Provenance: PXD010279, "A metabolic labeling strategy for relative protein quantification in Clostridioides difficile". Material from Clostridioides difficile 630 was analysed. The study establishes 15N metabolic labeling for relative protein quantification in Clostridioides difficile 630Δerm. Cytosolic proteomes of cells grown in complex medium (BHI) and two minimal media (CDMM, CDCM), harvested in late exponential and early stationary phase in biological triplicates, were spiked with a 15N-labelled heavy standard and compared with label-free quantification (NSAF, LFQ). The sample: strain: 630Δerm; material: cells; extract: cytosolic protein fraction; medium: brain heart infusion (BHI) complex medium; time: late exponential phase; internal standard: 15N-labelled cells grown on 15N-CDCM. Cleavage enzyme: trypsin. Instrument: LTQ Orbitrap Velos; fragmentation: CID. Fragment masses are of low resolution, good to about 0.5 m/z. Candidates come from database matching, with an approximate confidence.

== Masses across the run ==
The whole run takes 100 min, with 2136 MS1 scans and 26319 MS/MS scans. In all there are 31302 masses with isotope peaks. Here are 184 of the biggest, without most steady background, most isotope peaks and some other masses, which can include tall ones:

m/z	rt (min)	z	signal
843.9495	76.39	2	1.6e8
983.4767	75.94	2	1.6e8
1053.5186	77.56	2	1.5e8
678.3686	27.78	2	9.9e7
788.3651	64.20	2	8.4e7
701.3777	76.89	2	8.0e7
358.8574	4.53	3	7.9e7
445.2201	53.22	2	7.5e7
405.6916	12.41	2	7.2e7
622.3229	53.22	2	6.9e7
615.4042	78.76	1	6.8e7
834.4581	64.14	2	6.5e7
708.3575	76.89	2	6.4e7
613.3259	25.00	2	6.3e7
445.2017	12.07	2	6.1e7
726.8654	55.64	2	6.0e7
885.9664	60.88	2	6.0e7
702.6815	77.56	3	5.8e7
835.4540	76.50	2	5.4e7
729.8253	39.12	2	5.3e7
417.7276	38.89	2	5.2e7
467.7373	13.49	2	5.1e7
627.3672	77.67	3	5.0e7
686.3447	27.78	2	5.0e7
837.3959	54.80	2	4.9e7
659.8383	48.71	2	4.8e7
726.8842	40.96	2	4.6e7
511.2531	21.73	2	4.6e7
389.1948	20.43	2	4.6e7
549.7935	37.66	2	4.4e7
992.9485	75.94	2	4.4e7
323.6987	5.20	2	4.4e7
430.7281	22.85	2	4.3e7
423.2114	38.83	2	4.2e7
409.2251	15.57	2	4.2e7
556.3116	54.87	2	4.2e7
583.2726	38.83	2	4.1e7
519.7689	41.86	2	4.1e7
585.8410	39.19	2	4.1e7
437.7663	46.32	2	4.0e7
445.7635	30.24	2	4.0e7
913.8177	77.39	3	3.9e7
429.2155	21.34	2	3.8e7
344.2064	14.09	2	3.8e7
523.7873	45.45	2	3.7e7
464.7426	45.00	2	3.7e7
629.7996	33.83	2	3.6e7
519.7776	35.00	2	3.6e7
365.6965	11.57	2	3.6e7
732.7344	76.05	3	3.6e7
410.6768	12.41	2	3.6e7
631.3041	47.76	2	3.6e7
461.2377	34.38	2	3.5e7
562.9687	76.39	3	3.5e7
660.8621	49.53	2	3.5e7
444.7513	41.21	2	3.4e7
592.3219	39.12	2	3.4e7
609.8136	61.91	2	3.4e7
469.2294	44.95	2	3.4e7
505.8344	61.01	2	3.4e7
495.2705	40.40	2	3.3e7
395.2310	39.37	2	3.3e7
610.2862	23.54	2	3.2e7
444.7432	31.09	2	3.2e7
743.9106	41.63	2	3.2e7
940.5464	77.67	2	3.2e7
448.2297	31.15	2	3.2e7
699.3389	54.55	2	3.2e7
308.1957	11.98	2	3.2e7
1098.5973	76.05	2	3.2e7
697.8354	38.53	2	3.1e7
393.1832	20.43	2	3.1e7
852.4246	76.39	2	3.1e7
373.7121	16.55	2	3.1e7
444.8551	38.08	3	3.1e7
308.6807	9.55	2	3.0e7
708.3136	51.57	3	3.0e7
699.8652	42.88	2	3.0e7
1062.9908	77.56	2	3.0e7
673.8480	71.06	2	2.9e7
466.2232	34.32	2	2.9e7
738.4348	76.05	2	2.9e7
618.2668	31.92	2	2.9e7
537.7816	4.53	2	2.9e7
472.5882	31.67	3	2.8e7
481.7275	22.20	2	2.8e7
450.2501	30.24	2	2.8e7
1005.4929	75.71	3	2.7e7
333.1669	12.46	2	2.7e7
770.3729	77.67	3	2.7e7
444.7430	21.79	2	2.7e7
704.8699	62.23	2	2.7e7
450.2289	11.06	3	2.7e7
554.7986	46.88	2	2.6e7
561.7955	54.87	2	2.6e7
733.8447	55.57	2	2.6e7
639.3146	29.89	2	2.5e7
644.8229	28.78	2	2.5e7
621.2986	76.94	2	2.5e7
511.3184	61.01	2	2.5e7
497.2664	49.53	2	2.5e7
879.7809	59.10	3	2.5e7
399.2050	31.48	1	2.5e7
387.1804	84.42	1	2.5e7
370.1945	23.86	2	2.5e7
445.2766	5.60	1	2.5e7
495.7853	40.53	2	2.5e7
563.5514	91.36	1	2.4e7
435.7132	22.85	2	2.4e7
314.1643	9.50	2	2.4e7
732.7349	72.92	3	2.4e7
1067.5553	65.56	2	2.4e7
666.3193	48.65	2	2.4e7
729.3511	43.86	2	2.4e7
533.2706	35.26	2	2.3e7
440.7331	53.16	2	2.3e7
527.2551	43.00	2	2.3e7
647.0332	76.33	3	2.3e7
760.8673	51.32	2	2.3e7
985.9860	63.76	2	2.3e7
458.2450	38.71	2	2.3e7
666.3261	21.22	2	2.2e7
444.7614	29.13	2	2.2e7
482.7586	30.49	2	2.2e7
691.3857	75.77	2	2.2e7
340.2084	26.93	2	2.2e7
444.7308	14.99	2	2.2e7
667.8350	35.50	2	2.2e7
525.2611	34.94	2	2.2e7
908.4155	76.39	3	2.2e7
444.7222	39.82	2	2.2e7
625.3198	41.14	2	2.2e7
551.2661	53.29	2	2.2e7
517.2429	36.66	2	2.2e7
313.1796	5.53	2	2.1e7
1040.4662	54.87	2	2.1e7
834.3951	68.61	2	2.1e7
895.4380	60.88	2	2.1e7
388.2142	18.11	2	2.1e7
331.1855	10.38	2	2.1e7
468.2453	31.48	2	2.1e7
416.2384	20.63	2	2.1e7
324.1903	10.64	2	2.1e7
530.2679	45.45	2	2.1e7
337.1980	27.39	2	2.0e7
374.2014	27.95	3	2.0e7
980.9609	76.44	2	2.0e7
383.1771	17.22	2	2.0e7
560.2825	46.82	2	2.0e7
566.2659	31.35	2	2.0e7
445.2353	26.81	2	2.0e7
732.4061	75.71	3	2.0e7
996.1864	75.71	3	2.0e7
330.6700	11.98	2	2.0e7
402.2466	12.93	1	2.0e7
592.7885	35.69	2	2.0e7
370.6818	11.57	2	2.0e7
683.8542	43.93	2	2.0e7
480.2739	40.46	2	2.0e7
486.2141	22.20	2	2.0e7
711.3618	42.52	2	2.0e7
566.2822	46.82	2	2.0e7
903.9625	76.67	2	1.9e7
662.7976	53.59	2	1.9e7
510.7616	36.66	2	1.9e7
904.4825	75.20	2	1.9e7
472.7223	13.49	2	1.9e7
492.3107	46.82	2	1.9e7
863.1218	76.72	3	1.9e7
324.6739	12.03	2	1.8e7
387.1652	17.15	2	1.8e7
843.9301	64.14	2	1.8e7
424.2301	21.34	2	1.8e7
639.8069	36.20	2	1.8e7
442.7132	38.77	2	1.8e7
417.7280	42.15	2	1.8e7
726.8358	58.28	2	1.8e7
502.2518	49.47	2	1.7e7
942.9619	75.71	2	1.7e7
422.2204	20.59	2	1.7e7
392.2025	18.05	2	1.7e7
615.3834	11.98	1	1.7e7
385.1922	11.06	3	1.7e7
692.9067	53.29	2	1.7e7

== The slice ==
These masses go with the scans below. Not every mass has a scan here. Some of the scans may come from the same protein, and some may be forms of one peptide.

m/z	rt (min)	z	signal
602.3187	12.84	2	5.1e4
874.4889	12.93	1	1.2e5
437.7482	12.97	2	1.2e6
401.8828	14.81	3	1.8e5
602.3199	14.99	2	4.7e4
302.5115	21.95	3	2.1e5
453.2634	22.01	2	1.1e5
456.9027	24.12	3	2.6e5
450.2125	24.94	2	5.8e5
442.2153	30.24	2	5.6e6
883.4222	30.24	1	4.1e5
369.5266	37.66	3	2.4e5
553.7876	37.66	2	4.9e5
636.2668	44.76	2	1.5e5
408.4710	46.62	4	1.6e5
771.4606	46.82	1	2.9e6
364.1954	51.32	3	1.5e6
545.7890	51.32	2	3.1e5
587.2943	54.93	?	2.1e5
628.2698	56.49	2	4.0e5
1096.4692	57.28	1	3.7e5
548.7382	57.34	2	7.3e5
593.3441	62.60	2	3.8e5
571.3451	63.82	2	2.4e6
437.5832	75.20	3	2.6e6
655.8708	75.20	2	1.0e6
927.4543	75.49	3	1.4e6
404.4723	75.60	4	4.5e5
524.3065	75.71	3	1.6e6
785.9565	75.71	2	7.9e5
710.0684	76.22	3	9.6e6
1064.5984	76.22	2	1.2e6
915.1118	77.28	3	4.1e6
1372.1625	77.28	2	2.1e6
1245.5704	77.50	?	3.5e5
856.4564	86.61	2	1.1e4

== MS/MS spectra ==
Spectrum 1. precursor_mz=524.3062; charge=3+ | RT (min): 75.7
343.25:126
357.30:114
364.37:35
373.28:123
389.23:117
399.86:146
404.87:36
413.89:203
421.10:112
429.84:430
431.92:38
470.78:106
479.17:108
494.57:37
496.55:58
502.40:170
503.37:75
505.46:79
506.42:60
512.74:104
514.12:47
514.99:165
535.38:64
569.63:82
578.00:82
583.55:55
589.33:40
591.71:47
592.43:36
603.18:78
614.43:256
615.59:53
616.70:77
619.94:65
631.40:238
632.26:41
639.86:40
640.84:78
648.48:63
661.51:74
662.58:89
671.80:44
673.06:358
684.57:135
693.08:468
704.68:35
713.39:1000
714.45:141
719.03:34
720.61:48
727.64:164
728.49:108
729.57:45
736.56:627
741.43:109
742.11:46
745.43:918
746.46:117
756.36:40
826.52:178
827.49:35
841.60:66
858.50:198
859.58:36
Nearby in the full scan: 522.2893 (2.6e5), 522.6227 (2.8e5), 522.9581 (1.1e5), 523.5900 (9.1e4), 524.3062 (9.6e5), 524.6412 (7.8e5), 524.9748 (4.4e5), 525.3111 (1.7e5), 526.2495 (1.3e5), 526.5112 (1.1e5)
Peaks accounted for: 389.23 [y3 +LEK], 502.40 [y4 +L], 631.40 [y5 +E], 745.43 [y6 +N], 373.28 [y6^2], 858.50 [y7 +I], 429.84 [y7^2], 479.17 [y8^2 +V], 514.99 [y9^2 +A], 693.08 [y12^2 +DKL], 736.56 [y13^2 +S], 614.43 [b6], 713.39 [b7 +V], 357.30 [b7^2], 826.52 [b8 +I], 413.89 [b8^2], 535.38 [b10^2 +NE], 648.48 [b12^2 +LL], 503.37 [y4 13C], 615.59 [b6 13C], 632.26 [y5 13C], 714.45 [b7 13C], 746.46 [y6 13C], 827.49 [b8 13C], 859.58 [y7 13C]
Putative peptide: VSDKLAVINELLEK 0.99
From: Phosphoglycerate kinase (pgk, Q181T8)

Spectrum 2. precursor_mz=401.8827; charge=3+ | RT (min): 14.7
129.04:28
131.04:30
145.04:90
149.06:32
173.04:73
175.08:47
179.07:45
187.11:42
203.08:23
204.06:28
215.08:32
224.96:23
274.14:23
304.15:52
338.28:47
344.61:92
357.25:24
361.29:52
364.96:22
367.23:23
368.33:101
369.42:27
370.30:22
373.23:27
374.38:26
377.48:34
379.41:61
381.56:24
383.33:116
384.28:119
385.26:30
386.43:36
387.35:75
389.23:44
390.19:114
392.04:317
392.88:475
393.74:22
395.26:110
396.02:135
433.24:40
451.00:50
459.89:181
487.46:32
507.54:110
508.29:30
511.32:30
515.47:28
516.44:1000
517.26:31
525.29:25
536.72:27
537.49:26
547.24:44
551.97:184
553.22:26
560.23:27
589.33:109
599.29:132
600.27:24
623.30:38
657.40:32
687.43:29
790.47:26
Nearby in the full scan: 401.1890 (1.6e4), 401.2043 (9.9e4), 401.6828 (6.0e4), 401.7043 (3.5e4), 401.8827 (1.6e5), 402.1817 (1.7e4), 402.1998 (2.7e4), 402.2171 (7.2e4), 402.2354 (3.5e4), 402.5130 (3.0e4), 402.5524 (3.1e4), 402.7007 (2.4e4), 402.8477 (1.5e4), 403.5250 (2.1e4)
Peaks accounted for: 175.08 [y1 +R], 304.15 [y2 +E], 433.24 [y3 +E], 547.24 [y4 +N], 790.47 [y6 +DK], 459.89 [y7^2 +K], 516.44 [y8^2 +I], 344.61 [y8^3], 551.97 [y9^2 +A], 368.33 [y9^3], 173.04 [b2 +TA], 657.40 [b6], 145.04 [a2]
Putative peptide: TAIKDKNEER 0.99
From: 2-hydroxyacyl-CoA dehydratase (CD630_17490, Q186V7)

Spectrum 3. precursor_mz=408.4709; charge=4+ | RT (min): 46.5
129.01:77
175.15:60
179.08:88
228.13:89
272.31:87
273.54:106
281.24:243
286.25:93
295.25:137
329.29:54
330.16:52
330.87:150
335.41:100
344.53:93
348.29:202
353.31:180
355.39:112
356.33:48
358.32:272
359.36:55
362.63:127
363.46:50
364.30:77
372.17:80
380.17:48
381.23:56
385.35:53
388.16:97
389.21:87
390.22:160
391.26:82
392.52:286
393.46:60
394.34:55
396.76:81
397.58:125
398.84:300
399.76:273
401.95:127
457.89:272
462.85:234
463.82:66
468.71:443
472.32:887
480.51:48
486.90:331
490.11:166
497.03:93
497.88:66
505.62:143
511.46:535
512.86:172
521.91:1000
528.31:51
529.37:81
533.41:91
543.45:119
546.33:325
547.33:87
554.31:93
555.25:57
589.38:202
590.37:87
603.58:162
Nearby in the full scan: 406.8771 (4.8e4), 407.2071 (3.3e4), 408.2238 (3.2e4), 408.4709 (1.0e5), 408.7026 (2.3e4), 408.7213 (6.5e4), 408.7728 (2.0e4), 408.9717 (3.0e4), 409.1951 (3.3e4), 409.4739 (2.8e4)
Peaks accounted for: 546.33 [y5], 398.84 [y7^2 +HL], 472.32 [y8^2 +M(ox)], 521.91 [y9^2 +V], 603.58 [y10^2 +Y], 468.71 [y12^3 +PT], 511.46 [y13^3 +K], 228.13 [b2 +VK], 589.38 [b5 +PTY], 295.25 [b5^2], 486.90 [b8^2 +VM(ox)H], 543.45 [b9^2 +L], 528.31 [y5-H2O], 547.33 [y5 13C], 590.37 [b5 13C]
Putative peptide: VKPTYVM(ox)HLPNTSK 0.99
From: 2-hydroxyacyl-CoA dehydratase (CD630_17490, Q186V7)

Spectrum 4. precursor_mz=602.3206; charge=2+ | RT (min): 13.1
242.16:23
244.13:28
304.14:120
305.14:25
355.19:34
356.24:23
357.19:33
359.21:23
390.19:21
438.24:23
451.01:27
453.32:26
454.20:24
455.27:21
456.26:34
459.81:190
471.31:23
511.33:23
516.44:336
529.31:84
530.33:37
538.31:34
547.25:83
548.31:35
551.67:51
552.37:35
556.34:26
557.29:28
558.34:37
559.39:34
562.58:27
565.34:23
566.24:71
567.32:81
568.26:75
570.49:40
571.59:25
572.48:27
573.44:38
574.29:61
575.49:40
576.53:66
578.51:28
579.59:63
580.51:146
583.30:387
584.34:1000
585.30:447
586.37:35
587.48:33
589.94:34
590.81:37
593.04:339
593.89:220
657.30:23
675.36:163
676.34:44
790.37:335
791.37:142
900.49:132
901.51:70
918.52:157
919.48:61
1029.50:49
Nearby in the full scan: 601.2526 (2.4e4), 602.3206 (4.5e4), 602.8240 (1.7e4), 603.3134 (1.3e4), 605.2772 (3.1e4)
The same neutral mass as scan 2, at another charge, but 2 min earlier. Recurring here: scan 2's y2, y4, y6, y7^2 and y8^2.
Peaks accounted for: 304.14 [y2 +ER], 547.25 [y4 +NE], 675.36 [y5 +K], 790.37 [y6 +D], 918.52 [y7 +K], 459.81 [y7^2], 516.44 [y8^2 +I], 529.31 [b5], 900.49 [b8 +KNE], 1029.50 [b9 +E], 511.33 [b5-H2O], 593.04 [precursor-H2O^2], 548.31 [y4 13C], 676.34 [y5 13C], 791.37 [y6 13C], 919.48 [y7 13C]
Putative peptide: TAIKDKNEER 0.99
From: 2-hydroxyacyl-CoA dehydratase (CD630_17490, Q186V7)

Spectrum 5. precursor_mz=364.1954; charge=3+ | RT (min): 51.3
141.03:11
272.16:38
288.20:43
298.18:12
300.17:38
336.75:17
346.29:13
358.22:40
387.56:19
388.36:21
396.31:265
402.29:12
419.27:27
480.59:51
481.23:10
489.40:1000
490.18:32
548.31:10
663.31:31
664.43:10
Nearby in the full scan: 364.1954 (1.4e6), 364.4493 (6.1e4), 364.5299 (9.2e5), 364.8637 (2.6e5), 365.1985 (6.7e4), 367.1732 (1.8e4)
Peaks accounted for: 288.20 [y2 +IR], 419.27 [y3 +M], 548.31 [y4 +E], 663.31 [y5 +D], 396.31 [y6^2 +K], 489.40 [y7^2 +W], 300.17 [b2 +LW], 358.22 [precursor-H2O^3], 664.43 [y5 13C]
Putative peptide: LWKDEMIR 0.99
From: 2-hydroxyacyl-CoA dehydratase (CD630_17490, Q186V7)

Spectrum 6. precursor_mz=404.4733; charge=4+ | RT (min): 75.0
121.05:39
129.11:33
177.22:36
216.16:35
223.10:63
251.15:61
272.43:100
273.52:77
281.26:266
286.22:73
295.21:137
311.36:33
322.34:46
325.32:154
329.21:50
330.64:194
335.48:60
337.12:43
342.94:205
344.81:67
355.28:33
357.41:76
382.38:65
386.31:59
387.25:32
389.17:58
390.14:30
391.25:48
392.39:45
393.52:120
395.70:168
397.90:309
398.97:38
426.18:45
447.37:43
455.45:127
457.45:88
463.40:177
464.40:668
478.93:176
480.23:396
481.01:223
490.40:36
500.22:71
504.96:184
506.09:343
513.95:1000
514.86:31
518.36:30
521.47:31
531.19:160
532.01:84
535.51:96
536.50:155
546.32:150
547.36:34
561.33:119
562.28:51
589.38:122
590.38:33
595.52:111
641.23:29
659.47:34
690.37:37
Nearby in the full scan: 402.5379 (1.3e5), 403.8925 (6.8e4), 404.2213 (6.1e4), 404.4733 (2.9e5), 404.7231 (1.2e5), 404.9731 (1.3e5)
Compared with scan 3, the neutral mass is about 15.99 Da lighter. Shared peaks include that scan's b5, b5^2 and y5. Shifted by that mass, divided by the ion's charge: scan 3's b8^2 to 478.93, b9^2 to 535.51, y8^2 to 464.40, y9^2 to 513.95, y10^2 to 595.52.
Peaks accounted for: 546.32 [y5], 659.47 [y6 +L], 464.40 [y8^2 +MH], 513.95 [y9^2 +V], 342.94 [y9^3], 595.52 [y10^2 +Y], 463.40 [y12^3 +PT], 506.09 [y13^3 +K], 325.32 [b3 +VKP], 426.18 [b4 +T], 589.38 [b5 +Y], 295.21 [b5^2], 478.93 [b8^2 +VMH], 535.51 [b9^2 +L], 504.96 [y9-H2O^2], 561.33 [a5], 455.45 [y8-H2O^2 or b12-H2O^3], 547.36 [y5 13C], 590.38 [b5 13C]
Putative peptide: VKPTYVMHLPNTSK 0.99
From: 2-hydroxyacyl-CoA dehydratase (CD630_17490, Q186V7)

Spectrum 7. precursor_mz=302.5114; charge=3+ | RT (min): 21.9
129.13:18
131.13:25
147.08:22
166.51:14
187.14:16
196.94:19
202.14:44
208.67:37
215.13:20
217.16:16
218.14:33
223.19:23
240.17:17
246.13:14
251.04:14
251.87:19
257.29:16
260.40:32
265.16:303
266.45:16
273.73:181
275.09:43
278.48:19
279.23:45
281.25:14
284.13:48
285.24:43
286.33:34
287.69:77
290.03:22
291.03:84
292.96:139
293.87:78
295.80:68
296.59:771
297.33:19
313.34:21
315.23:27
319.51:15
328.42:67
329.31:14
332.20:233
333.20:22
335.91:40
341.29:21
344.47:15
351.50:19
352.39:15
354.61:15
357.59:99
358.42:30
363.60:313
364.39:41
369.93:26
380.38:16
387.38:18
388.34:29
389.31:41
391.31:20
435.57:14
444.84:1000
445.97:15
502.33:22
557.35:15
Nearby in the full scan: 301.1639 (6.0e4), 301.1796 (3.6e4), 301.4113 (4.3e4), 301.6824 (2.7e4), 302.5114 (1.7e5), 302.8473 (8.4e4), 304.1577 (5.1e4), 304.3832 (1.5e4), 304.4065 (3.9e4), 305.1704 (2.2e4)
Peaks accounted for: 147.08 [y1 +K], 218.14 [y2 +A], 332.20 [y3 +N], 389.31 [y7^2]
Putative peptide: QKGFINAK 0.99
From: 2-hydroxyacyl-CoA dehydratase (CD630_17490, Q186V7)

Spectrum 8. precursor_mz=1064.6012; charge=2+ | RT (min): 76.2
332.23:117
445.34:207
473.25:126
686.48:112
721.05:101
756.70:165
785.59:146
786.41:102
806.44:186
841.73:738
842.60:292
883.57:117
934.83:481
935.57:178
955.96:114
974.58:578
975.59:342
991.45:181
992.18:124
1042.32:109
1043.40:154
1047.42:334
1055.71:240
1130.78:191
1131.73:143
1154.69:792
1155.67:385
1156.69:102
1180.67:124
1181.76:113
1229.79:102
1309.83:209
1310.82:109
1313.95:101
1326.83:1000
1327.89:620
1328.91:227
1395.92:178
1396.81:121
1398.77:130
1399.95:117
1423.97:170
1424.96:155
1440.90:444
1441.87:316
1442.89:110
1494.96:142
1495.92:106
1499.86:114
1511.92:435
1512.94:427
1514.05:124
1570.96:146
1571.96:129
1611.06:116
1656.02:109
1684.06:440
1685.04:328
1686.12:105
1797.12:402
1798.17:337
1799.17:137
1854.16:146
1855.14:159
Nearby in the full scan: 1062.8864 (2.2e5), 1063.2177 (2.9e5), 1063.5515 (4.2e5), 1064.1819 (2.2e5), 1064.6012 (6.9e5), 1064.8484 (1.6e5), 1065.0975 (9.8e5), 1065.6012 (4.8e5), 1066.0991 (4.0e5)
Peaks accounted for: 332.23 [y4], 445.34 [y5 +L], 974.58 [y10], 1130.78 [y11 +R], 1229.79 [y12 +V], 1326.83 [y13 +P], 1440.90 [y14 +N], 721.05 [y14^2], 1511.92 [y15 +A], 756.70 [y15^2], 1611.06 [y16 +V], 841.73 [y17^2 +A], 934.83 [y19^2 +GE], 1154.69 [b11], 1398.77 [b13 +PF], 1499.86 [b14 +T], 1570.96 [b15 +A], 1684.06 [b16 +I], 1797.12 [b17 +L], 1854.16 [b18 +G], 1309.83 [y13-NH3], 1494.96 [y15-NH3], 1656.02 [a16], 1055.71 [precursor-H2O^2], 975.59 [y10 13C], 1131.73 [y11 13C], 1155.67 [b11 13C], 1310.82 [y13-NH3 13C], 1327.89 [y13 13C], 1399.95 [b13 13C], 1441.87 [y14 13C], 1495.92 [y15-NH3 13C], 1512.94 [y15 13C], 1571.96 [b15 13C], 1685.04 [b16 13C], 1798.17 [b17 13C], 1855.14 [b18 13C]
Putative peptide: FLGEAVANPVRPFTAILGGAK 0.99
From: Phosphoglycerate kinase (pgk, Q181T8)

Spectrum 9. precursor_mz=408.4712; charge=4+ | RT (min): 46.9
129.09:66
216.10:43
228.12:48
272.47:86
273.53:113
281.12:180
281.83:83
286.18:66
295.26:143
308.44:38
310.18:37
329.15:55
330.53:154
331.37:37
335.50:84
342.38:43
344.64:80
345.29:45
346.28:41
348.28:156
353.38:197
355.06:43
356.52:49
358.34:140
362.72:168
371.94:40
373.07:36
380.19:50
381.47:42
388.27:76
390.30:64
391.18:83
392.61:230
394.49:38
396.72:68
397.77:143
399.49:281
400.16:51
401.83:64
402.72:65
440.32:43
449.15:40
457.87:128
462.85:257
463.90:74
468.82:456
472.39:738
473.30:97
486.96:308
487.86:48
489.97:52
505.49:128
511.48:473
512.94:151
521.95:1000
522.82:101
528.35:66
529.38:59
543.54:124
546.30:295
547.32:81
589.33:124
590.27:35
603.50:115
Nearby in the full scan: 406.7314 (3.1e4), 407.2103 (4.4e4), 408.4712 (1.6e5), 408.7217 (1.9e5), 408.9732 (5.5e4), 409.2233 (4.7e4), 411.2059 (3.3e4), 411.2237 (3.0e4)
Same precursor as scan 3 and at about the same time. Recurring here: that scan's b8^2, b9^2, y5, y8^2, y9^2, y10^2, y12^3 and y13^3.
Peaks accounted for: 449.15 [y4], 546.30 [y5 +P], 472.39 [y8^2 +M(ox)HL], 521.95 [y9^2 +V], 603.50 [y10^2 +Y], 468.82 [y12^3 +PT], 511.48 [y13^3 +K], 228.12 [b2 +VK], 589.33 [b5 +PTY], 295.26 [b5^2], 486.96 [b8^2 +VM(ox)H], 543.54 [b9^2 +L], 547.32 [y5 13C], 590.27 [b5 13C]
Putative peptide: VKPTYVM(ox)HLPNTSK 0.98
From: 2-hydroxyacyl-CoA dehydratase (CD630_17490, Q186V7)

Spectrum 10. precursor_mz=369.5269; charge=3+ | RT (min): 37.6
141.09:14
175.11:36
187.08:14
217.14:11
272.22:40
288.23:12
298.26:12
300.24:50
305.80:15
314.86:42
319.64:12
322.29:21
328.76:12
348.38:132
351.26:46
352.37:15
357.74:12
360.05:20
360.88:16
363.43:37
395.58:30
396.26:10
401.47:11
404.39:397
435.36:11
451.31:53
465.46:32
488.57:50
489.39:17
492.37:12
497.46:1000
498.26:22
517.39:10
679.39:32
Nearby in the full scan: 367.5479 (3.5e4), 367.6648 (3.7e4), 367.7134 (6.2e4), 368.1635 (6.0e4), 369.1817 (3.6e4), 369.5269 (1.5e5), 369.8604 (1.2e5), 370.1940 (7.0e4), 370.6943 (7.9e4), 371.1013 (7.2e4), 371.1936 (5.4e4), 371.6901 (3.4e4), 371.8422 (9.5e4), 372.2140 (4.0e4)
Compared with scan 5, this peptide measures about 15.99 Da heavier. The peaks in common include that scan's b2. Moved by the same mass, divided by the ion's charge: scan 5's y5 to 679.39, y6^2 to 404.39, y7^2 to 497.46.
Peaks accounted for: 175.11 [y1 +R], 679.39 [y5], 404.39 [y6^2 +K], 497.46 [y7^2 +W], 300.24 [b2 +LW]
Putative peptide: LWKDEM(ox)IR 0.99
From: 2-hydroxyacyl-CoA dehydratase (CD630_17490, Q186V7)

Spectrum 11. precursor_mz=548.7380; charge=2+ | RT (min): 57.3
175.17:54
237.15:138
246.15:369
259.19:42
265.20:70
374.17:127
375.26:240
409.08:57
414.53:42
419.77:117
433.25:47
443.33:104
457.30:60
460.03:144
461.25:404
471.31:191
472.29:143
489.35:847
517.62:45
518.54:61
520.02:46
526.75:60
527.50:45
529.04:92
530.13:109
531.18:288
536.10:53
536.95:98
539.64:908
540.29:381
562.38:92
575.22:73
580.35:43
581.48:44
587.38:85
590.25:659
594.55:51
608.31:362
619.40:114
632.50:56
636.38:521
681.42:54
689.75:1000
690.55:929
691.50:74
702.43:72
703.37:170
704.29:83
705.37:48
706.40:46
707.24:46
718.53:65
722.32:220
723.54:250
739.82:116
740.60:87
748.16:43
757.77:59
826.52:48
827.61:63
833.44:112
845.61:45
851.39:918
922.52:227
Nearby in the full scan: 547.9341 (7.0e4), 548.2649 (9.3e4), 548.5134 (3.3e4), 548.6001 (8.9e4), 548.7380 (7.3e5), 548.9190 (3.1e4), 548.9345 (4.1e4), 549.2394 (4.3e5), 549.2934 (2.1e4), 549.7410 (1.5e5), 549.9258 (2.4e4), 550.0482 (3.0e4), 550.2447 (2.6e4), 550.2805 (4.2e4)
Peaks accounted for: 175.17 [y1 +R], 246.15 [y2 +A], 375.26 [y3 +E], 489.35 [y4 +N], 636.38 [y5 +F], 723.54 [y6 +S], 419.77 [y7^2 +D], 259.19 [b2 +(pyro)-QF], 374.17 [b3 +D], 461.25 [b4 +S], 608.31 [b5 +F], 722.32 [b6 +N], 851.39 [b7 +E], 922.52 [b8 +A], 471.31 [y4-H2O], 619.40 [y5-NH3], 590.25 [b5-H2O], 833.44 [b7-H2O], 433.25 [a4], 580.35 [a5], 539.64 [precursor-H2O^2]
Putative peptide: (pyro)-QFDSFNEAR 0.99
From: 2-hydroxyacyl-CoA dehydratase (CD630_17490, Q186V7)

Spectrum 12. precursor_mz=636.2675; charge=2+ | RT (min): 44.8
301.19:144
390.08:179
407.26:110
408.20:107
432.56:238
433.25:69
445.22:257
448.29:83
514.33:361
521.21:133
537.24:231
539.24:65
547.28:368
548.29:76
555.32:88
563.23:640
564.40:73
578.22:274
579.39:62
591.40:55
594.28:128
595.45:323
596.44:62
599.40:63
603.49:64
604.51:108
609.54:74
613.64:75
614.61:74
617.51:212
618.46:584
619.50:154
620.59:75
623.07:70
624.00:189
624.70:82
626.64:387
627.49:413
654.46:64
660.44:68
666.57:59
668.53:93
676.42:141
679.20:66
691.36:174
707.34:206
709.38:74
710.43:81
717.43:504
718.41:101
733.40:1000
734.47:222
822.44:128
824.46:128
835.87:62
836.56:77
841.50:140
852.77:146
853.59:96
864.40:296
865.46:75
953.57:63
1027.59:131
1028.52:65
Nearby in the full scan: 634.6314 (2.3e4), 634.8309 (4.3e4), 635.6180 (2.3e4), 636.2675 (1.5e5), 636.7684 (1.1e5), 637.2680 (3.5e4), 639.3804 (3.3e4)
Peaks accounted for: 301.19 [y3 +GPK], 448.29 [y4 +M(ox)], 563.23 [y5 +D], 676.42 [y6 +L], 733.40 [y7 +G], 864.40 [y8 +M], 1027.59 [y9 +Y], 514.33 [y9^2], 539.24 [b4], 709.38 [b6 +GL], 824.46 [b7 +D], 390.08 [b3-H2O], 521.21 [b4-H2O], 578.22 [b5-H2O], 691.36 [b6-H2O], 627.49 [precursor-H2O^2], 564.40 [y5 13C], 579.39 [b5-H2O 13C], 734.47 [y7 13C], 865.46 [y8 13C]
Putative peptide: EDYMGLDM(ox)GPK 0.99
From: Phosphoglycerate kinase (pgk, Q181T8)

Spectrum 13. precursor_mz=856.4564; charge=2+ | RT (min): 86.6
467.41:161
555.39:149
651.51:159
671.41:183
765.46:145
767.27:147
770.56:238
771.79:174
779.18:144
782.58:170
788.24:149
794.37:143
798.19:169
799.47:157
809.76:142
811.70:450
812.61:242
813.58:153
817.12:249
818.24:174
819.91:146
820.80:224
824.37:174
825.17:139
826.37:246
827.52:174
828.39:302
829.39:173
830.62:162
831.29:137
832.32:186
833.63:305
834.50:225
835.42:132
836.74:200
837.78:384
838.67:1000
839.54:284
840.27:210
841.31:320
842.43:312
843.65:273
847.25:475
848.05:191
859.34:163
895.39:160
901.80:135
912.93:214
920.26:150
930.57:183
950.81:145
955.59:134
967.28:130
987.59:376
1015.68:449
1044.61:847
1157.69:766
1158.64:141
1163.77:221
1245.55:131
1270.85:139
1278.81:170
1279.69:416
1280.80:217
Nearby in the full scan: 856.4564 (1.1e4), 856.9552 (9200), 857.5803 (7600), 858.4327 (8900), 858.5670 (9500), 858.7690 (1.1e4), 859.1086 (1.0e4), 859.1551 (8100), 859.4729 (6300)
Peaks accounted for: 671.41 [y5], 930.57 [y8 +GMA], 987.59 [y9 +G], 1044.61 [y10 +G], 1157.69 [y11 +I], 1270.85 [y12 +I], 555.39 [b5], 782.58 [b8 +IGG], 651.51 [b6-NH3], 765.46 [b8-NH3], 847.25 [precursor-H2O^2], 1158.64 [y11 13C]
Putative peptide: VDNLIIGGGMAYTFLK 0.90
From: Phosphoglycerate kinase (pgk, Q181T8)

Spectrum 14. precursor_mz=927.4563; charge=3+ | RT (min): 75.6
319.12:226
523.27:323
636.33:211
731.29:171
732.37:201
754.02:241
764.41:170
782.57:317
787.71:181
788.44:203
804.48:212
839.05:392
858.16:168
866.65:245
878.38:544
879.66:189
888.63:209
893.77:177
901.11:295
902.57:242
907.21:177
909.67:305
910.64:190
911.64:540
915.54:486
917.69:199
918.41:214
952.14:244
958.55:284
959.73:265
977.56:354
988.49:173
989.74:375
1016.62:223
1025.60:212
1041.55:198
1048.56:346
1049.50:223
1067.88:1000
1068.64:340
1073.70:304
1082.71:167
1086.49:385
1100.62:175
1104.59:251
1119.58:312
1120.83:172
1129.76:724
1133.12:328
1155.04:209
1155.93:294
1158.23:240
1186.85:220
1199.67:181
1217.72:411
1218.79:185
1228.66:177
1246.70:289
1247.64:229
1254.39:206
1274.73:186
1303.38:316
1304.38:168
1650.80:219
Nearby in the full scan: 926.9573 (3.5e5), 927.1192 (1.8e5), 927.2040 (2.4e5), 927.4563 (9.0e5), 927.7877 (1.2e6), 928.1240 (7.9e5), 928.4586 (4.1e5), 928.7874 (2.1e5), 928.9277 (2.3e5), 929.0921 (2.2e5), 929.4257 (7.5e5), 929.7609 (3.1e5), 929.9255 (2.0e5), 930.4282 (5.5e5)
Peaks accounted for: 319.12 [y3 +GDK], 523.27 [y5 +GF], 636.33 [y6 +L], 764.41 [y7 +Q], 878.38 [y8 +N], 977.56 [y9 +V], 1048.56 [y10 +A], 1119.58 [y11 +A], 754.02 [y16^2], 782.57 [y17^2 +G], 839.05 [y18^2 +I], 888.63 [y19^2 +V], 989.74 [y21^2 +TT], 1082.71 [y23^2 +DA], 1133.12 [y24^2 +T], 1254.39 [y26^2 +EL], 732.37 [b7], 1104.59 [b11], 1217.72 [b12 +I], 1274.73 [b13 +G], 902.57 [b20^2], 952.14 [b21^2 +V], 1129.76 [b24^2 +NQL], 1158.23 [b25^2 +G], 879.66 [y19-H2O^2], 1086.49 [b11-H2O], 1199.67 [b12-H2O], 858.16 [b19-H2O^2], 1246.70 [a13], 1049.50 [y10 13C], 1218.79 [b12 13C]
Putative peptide: AMAELTDATTVIGGGDSAAAVNQLGFGDK 0.90
From: Phosphoglycerate kinase (pgk, Q181T8)

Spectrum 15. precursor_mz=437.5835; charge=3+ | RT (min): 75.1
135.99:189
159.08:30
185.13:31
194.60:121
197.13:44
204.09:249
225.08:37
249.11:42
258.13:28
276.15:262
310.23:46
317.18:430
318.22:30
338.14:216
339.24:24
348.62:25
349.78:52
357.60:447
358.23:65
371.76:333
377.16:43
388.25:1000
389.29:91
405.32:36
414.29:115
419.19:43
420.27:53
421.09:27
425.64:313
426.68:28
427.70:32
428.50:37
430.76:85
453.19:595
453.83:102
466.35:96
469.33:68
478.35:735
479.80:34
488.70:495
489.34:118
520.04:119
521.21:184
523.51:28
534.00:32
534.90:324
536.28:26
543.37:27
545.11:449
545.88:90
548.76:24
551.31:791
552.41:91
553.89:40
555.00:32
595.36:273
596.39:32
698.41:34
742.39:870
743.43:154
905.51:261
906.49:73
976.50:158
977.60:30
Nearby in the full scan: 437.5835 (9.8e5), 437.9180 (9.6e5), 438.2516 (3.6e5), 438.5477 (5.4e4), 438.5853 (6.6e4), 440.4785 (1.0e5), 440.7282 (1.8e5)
Peaks accounted for: 204.09 [y2 +GK], 317.18 [y3 +L], 159.08 [y3^2], 388.25 [y4 +A], 194.60 [y4^2], 551.31 [y5 +Y], 276.15 [y5^2], 698.41 [y6 +F], 349.78 [y6^2], 414.29 [y7^2 +E], 478.35 [y8^2 +K], 534.90 [y9^2 +L], 225.08 [b2-H2O], 338.14 [b3-H2O], 466.35 [b4-H2O], 595.36 [b5-H2O], 371.76 [b6-H2O^2], 905.51 [b7-H2O], 453.19 [b7-H2O^2], 976.50 [b8-H2O], 488.70 [b8-H2O^2], 135.99 [imm Y], 389.29 [y4 13C], 552.41 [y5 13C], 596.39 [b5-H2O 13C], 906.49 [b7-H2O 13C], 977.60 [b8-H2O 13C]
Putative peptide: ELLKEFYALGK 0.99
From: 2-hydroxyacyl-CoA dehydratase (CD630_17490, Q186V7)

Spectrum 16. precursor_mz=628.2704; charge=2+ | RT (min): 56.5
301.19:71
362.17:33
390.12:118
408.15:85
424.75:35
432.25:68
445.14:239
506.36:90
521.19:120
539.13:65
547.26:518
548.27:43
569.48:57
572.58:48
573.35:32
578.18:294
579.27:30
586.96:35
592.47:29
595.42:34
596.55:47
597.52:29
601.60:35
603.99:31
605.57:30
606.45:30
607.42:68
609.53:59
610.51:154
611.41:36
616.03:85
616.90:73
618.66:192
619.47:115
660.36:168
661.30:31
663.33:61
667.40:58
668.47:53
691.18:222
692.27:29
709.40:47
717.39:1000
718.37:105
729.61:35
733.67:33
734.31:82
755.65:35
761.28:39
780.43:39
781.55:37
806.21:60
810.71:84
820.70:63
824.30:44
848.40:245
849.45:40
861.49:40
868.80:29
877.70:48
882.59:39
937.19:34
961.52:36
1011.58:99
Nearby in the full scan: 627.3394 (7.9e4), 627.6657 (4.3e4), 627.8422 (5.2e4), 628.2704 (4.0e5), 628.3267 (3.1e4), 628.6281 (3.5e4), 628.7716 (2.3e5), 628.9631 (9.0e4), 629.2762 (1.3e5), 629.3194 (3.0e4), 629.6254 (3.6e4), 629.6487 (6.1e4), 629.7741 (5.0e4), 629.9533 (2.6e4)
Compared with scan 12, this peptide measures about 15.99 Da lighter. Shared peaks include that scan's b4, b6, b7 and y3. Moved by the same mass: scan 12's y4 to 432.25, y5 to 547.26, y6 to 660.36, y7 to 717.39, y8 to 848.40.
Peaks accounted for: 301.19 [y3 +GPK], 432.25 [y4 +M], 547.26 [y5 +D], 660.36 [y6 +L], 717.39 [y7 +G], 848.40 [y8 +M], 424.75 [y8^2], 1011.58 [y9 +Y], 506.36 [y9^2], 408.15 [b3 +EDY], 539.13 [b4 +M], 709.40 [b6 +GL], 824.30 [b7 +D], 390.12 [b3-H2O], 521.19 [b4-H2O], 578.18 [b5-H2O], 806.21 [b7-H2O], 548.27 [y5 13C], 579.27 [b5-H2O 13C], 661.30 [y6 13C], 718.37 [y7 13C], 849.45 [y8 13C]
Putative peptide: EDYMGLDMGPK 0.99
From: Phosphoglycerate kinase (pgk, Q181T8)

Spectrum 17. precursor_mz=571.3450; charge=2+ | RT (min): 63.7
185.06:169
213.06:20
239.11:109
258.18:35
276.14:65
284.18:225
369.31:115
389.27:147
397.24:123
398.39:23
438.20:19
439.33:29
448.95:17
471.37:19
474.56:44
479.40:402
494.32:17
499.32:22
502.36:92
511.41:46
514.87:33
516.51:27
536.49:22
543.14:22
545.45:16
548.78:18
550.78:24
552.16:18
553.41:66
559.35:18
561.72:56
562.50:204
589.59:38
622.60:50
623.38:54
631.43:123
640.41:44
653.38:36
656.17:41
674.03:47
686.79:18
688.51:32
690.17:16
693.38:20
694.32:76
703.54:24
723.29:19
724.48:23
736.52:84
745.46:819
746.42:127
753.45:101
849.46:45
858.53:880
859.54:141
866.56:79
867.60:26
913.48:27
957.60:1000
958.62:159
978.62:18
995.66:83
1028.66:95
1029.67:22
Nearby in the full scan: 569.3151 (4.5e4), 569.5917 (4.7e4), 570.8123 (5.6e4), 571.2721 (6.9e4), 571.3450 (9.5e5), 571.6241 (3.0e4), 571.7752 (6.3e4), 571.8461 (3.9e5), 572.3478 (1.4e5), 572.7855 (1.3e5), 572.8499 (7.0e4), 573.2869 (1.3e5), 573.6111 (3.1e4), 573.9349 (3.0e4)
Relative to scan 1, the neutral mass is about 429.22 Da lighter. The peaks in common include that scan's y3, y4, y5, y6, y7, y8^2 and y9^2. Shifted by that mass: scan 1's b6 to 185.06 (b2 here), b7 to 284.18 (b3 here), b8 to 397.24 (b4 here).
Peaks accounted for: 276.14 [y2 +EK], 389.27 [y3 +L], 502.36 [y4 +L], 631.43 [y5 +E], 745.46 [y6 +N], 858.53 [y7 +I], 957.60 [y8 +V], 479.40 [y8^2], 1028.66 [y9 +A], 514.87 [y9^2], 185.06 [b2 +LA], 284.18 [b3 +V], 397.24 [b4 +I], 511.41 [b5 +N], 640.41 [b6 +E], 753.45 [b7 +L], 866.56 [b8 +L], 995.66 [b9 +E], 258.18 [y2-H2O], 494.32 [b5-NH3], 623.38 [b6-NH3], 736.52 [b7-NH3], 849.46 [b8-NH3], 978.62 [b9-NH3], 369.31 [a4], 562.50 [precursor-H2O^2], 398.39 [b4 13C], 746.42 [y6 13C], 859.54 [y7 13C], 867.60 [b8 13C], 958.62 [y8 13C], 1029.67 [y9 13C]
Putative peptide: LAVINELLEK 0.99
From: Phosphoglycerate kinase (pgk, Q181T8)

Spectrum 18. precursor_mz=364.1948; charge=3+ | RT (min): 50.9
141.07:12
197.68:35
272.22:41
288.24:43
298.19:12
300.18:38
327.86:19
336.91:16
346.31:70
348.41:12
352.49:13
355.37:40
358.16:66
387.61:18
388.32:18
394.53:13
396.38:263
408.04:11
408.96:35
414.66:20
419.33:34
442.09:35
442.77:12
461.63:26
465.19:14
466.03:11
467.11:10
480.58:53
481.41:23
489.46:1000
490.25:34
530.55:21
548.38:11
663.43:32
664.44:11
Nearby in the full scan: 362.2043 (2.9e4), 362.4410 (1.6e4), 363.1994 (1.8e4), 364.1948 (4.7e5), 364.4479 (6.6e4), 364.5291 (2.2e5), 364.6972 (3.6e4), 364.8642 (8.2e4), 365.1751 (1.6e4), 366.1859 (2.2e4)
The same precursor as scan 5 and at about the same time. The peaks in common include scan 5's b2, y2, y3, y5, y6^2 and y7^2.
Peaks accounted for: 288.24 [y2 +IR], 419.33 [y3 +M], 663.43 [y5 +DE], 396.38 [y6^2 +K], 489.46 [y7^2 +W], 300.18 [b2 +LW], 664.44 [y5 13C]
Putative peptide: LWKDEMIR 0.99
From: 2-hydroxyacyl-CoA dehydratase (CD630_17490, Q186V7)

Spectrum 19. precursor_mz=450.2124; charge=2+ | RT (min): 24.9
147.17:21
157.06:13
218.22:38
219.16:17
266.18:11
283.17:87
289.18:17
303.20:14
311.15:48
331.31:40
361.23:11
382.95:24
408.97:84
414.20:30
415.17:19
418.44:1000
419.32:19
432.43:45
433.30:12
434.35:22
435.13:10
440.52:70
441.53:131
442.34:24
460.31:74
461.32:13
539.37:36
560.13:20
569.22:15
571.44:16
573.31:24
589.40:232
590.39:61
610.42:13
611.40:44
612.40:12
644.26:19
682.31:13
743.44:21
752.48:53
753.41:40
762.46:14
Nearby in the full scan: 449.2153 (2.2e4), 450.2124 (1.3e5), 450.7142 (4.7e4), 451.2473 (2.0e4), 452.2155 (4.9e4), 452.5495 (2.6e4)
Peaks accounted for: 147.17 [y1 +K], 218.22 [y2 +A], 331.31 [y3 +L], 460.31 [y4 +E], 589.40 [y5 +E], 752.48 [y6 +Y], 311.15 [b2 +M(ox)Y], 569.22 [b4 +EE], 682.31 [b5 +L], 753.41 [b6 +A], 283.17 [a2], 441.53 [precursor-H2O^2], 461.32 [y4 13C], 590.39 [y5 13C]
Putative peptide: M(ox)YEELAK 0.99
From: 2-hydroxyacyl-CoA dehydratase (CD630_17490, Q186V7)

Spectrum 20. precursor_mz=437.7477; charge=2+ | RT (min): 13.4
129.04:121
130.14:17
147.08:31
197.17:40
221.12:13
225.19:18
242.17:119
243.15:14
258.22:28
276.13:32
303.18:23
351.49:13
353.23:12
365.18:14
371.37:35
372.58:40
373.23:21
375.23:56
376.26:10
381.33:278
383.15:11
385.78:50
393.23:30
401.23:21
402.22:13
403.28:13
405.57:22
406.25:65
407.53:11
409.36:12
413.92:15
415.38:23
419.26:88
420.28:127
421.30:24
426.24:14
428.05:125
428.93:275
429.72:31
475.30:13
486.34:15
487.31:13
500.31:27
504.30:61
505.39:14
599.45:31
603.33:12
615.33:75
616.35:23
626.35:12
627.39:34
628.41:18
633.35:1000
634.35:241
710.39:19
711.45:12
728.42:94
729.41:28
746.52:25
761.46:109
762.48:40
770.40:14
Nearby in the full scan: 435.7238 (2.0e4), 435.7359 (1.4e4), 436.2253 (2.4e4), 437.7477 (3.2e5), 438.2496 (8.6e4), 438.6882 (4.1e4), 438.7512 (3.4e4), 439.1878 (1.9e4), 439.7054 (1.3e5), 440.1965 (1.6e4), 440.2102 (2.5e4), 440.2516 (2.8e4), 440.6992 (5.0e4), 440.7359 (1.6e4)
Peaks accounted for: 147.08 [y1 +K], 276.13 [y2 +E], 375.23 [y3 +V], 504.30 [y4 +E], 633.35 [y5 +E], 761.46 [y6 +K], 381.33 [y6^2], 242.17 [b2 +LK], 371.37 [b3 +E], 500.31 [b4 +E], 599.45 [b5 +V], 728.42 [b6 +E], 129.04 [y1-H2O], 258.22 [y2-H2O], 615.33 [y5-H2O], 428.93 [precursor-H2O^2], 376.26 [y3 13C], 505.39 [y4 13C], 634.35 [y5 13C], 729.41 [b6 13C], 762.48 [y6 13C]
Putative peptide: LKEEVEK 0.99
From: 2-hydroxyacyl-CoA dehydratase (CD630_17490, Q186V7)

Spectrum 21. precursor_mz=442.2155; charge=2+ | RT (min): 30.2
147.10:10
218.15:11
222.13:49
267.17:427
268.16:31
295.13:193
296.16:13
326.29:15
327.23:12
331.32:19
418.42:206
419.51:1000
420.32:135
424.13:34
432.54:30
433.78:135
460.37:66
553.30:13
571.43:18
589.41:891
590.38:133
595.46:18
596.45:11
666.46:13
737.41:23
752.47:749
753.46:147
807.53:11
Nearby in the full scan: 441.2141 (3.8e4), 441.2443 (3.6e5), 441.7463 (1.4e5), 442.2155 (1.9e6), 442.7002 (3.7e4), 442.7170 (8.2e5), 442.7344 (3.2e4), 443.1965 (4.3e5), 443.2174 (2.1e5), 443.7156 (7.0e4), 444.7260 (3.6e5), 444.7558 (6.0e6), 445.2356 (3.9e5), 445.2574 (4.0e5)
Relative to scan 19, the neutral mass is about 15.99 Da lighter. Shared peaks include that scan's y3, y4, y5 and y6. Moved by the same mass: scan 19's b2 to 295.13, b4 to 553.30, b6 to 737.41.
Peaks accounted for: 331.32 [y3 +LAK], 460.37 [y4 +E], 589.41 [y5 +E], 752.47 [y6 +Y], 295.13 [b2 +MY], 424.13 [b3 +E], 553.30 [b4 +E], 737.41 [b6 +LA], 571.43 [y5-H2O], 267.17 [a2], 590.38 [y5 13C], 753.46 [y6 13C]
Putative peptide: MYEELAK 0.99
From: 2-hydroxyacyl-CoA dehydratase (CD630_17490, Q186V7)

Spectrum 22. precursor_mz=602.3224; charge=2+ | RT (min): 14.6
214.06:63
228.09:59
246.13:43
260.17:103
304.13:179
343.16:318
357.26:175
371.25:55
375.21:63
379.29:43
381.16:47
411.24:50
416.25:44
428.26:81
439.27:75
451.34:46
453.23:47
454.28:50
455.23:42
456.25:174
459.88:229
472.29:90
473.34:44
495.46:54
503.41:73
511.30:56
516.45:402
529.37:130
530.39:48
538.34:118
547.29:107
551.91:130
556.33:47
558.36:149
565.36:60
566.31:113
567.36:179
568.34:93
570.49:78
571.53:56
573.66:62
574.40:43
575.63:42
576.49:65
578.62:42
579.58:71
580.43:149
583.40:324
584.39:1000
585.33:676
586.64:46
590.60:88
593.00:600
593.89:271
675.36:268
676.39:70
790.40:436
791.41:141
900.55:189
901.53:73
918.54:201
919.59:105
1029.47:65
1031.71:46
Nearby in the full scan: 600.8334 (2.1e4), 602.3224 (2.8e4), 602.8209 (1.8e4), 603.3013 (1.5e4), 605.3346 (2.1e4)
Same precursor as scan 4. Shared peaks include scan 4's b9, y2, y4, y5, y6, y7, y7^2 and y8^2.
Peaks accounted for: 304.13 [y2 +ER], 547.29 [y4 +NE], 675.36 [y5 +K], 790.40 [y6 +D], 918.54 [y7 +K], 459.88 [y7^2], 1031.71 [y8 +I], 516.45 [y8^2], 551.91 [y9^2 +A], 529.37 [b5], 900.55 [b8 +KNE], 1029.47 [b9 +E], 416.25 [y3-NH3], 511.30 [b5-H2O], 593.00 [precursor-H2O^2], 530.39 [b5 13C], 676.39 [y5 13C], 791.41 [y6 13C], 919.59 [y7 13C]
Putative peptide: TAIKDKNEER 0.99
From: 2-hydroxyacyl-CoA dehydratase (CD630_17490, Q186V7)

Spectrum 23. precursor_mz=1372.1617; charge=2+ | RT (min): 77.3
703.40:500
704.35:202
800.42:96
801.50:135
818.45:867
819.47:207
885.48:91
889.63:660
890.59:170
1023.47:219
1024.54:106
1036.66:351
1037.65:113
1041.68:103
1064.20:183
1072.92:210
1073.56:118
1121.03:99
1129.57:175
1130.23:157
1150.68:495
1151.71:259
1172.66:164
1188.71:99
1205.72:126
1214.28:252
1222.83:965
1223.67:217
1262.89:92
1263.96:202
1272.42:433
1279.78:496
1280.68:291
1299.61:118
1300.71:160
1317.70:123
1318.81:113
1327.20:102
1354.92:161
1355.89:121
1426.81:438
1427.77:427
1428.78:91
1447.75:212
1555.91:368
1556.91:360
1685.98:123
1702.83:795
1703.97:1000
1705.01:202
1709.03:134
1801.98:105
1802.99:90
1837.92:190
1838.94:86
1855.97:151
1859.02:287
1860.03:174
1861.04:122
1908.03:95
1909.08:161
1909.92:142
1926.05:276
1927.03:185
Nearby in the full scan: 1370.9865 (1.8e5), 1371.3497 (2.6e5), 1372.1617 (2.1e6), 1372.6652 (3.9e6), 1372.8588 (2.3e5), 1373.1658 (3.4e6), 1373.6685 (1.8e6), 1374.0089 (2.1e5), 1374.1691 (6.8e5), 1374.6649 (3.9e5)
Peaks accounted for: 703.40 [y7], 818.45 [y8 +N(deam)], 889.63 [y9 +A], 1036.66 [y10 +F], 1150.68 [y11 +N], 1279.78 [y12 +E], 1426.81 [y13 +F], 1555.91 [y14 +E], 1702.83 [y15 +F], 1801.98 [y16 +V], 1859.02 [y17 +G], 1129.57 [y21^2], 1222.83 [y22^2 +W], 1272.42 [y23^2 +V], 885.48 [b8], 1041.68 [b10 +GV], 1188.71 [b11 +F], 1317.70 [b12 +E], 1926.05 [b17], 801.50 [y8-NH3], 1300.71 [b12-NH3], 1447.75 [b13-NH3], 1837.92 [b16-NH3], 1908.03 [b17-H2O], 704.35 [y7 13C], 819.47 [y8 13C], 890.59 [y9 13C], 1037.65 [y10 13C], 1151.71 [y11 13C], 1280.68 [y12 13C], 1318.81 [b12 13C], 1427.77 [y13 13C], 1556.91 [y14 13C], 1703.97 [y15 13C], 1802.99 [y16 13C], 1838.94 [b16-NH3 13C], 1860.03 [y17 13C], 1927.03 [b17 13C]
Putative peptide: TVVWNGPMGVFEFENFAN(deam)GTLSVAR 0.90
From: Phosphoglycerate kinase (pgk, Q181T8)

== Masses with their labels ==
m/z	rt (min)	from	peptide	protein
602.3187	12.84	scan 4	TAIKDKNEER	2-hydroxyacyl-CoA dehydratase (Q186V7)
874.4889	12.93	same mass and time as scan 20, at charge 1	LKEEVEK	2-hydroxyacyl-CoA dehydratase (Q186V7)
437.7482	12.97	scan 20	LKEEVEK	2-hydroxyacyl-CoA dehydratase (Q186V7)
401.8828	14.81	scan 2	TAIKDKNEER	2-hydroxyacyl-CoA dehydratase (Q186V7)
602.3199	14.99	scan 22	TAIKDKNEER	2-hydroxyacyl-CoA dehydratase (Q186V7)
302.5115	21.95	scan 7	QKGFINAK	2-hydroxyacyl-CoA dehydratase (Q186V7)
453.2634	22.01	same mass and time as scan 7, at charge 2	QKGFINAK	2-hydroxyacyl-CoA dehydratase (Q186V7)
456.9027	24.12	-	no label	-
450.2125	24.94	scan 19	M(ox)YEELAK	2-hydroxyacyl-CoA dehydratase (Q186V7)
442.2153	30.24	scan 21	MYEELAK	2-hydroxyacyl-CoA dehydratase (Q186V7)
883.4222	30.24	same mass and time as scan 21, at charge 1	MYEELAK	2-hydroxyacyl-CoA dehydratase (Q186V7)
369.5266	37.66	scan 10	LWKDEM(ox)IR	2-hydroxyacyl-CoA dehydratase (Q186V7)
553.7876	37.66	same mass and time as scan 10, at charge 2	LWKDEM(ox)IR	2-hydroxyacyl-CoA dehydratase (Q186V7)
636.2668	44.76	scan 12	EDYMGLDM(ox)GPK	pgk
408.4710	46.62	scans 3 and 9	VKPTYVM(ox)HLPNTSK	2-hydroxyacyl-CoA dehydratase (Q186V7)
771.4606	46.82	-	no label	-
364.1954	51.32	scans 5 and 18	LWKDEMIR	2-hydroxyacyl-CoA dehydratase (Q186V7)
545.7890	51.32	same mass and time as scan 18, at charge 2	LWKDEMIR	2-hydroxyacyl-CoA dehydratase (Q186V7)
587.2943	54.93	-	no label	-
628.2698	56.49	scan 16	EDYMGLDMGPK	pgk
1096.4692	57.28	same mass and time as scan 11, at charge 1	(pyro)-QFDSFNEAR	2-hydroxyacyl-CoA dehydratase (Q186V7)
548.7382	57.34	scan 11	(pyro)-QFDSFNEAR	2-hydroxyacyl-CoA dehydratase (Q186V7)
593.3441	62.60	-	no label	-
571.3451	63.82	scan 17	LAVINELLEK	pgk
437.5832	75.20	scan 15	ELLKEFYALGK	2-hydroxyacyl-CoA dehydratase (Q186V7)
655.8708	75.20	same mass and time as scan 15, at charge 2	ELLKEFYALGK	2-hydroxyacyl-CoA dehydratase (Q186V7)
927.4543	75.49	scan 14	AMAELTDATTVIGGGDSAAAVNQLGFGDK	pgk
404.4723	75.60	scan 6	VKPTYVMHLPNTSK	2-hydroxyacyl-CoA dehydratase (Q186V7)
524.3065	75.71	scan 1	VSDKLAVINELLEK	pgk
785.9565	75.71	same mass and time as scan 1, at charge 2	VSDKLAVINELLEK	pgk
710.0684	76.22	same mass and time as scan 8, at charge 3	FLGEAVANPVRPFTAILGGAK	pgk
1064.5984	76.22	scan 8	FLGEAVANPVRPFTAILGGAK	pgk
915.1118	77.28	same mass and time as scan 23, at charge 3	TVVWNGPMGVFEFENFAN(deam)GTLSVAR	pgk
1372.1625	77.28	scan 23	TVVWNGPMGVFEFENFAN(deam)GTLSVAR	pgk
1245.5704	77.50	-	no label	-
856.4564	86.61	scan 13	VDNLIIGGGMAYTFLK	pgk

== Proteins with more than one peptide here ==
- Scans 1, 8, 12, 13, 14, 16, 17 and 23: 7 peptides of Phosphoglycerate kinase (pgk, Q181T8). These scans cover residues 183-233, 294-304 and 318-371 of its 400 residues.
- Scans 2, 3, 4, 5, 6, 7, 9, 10, 11, 15, 18, 19, 20, 21 and 22: 8 peptides of 2-hydroxyacyl-CoA dehydratase (CD630_17490, Q186V7). These scans cover residues 7-23, 111-131, 138-152 and 165-185 of its 383 residues.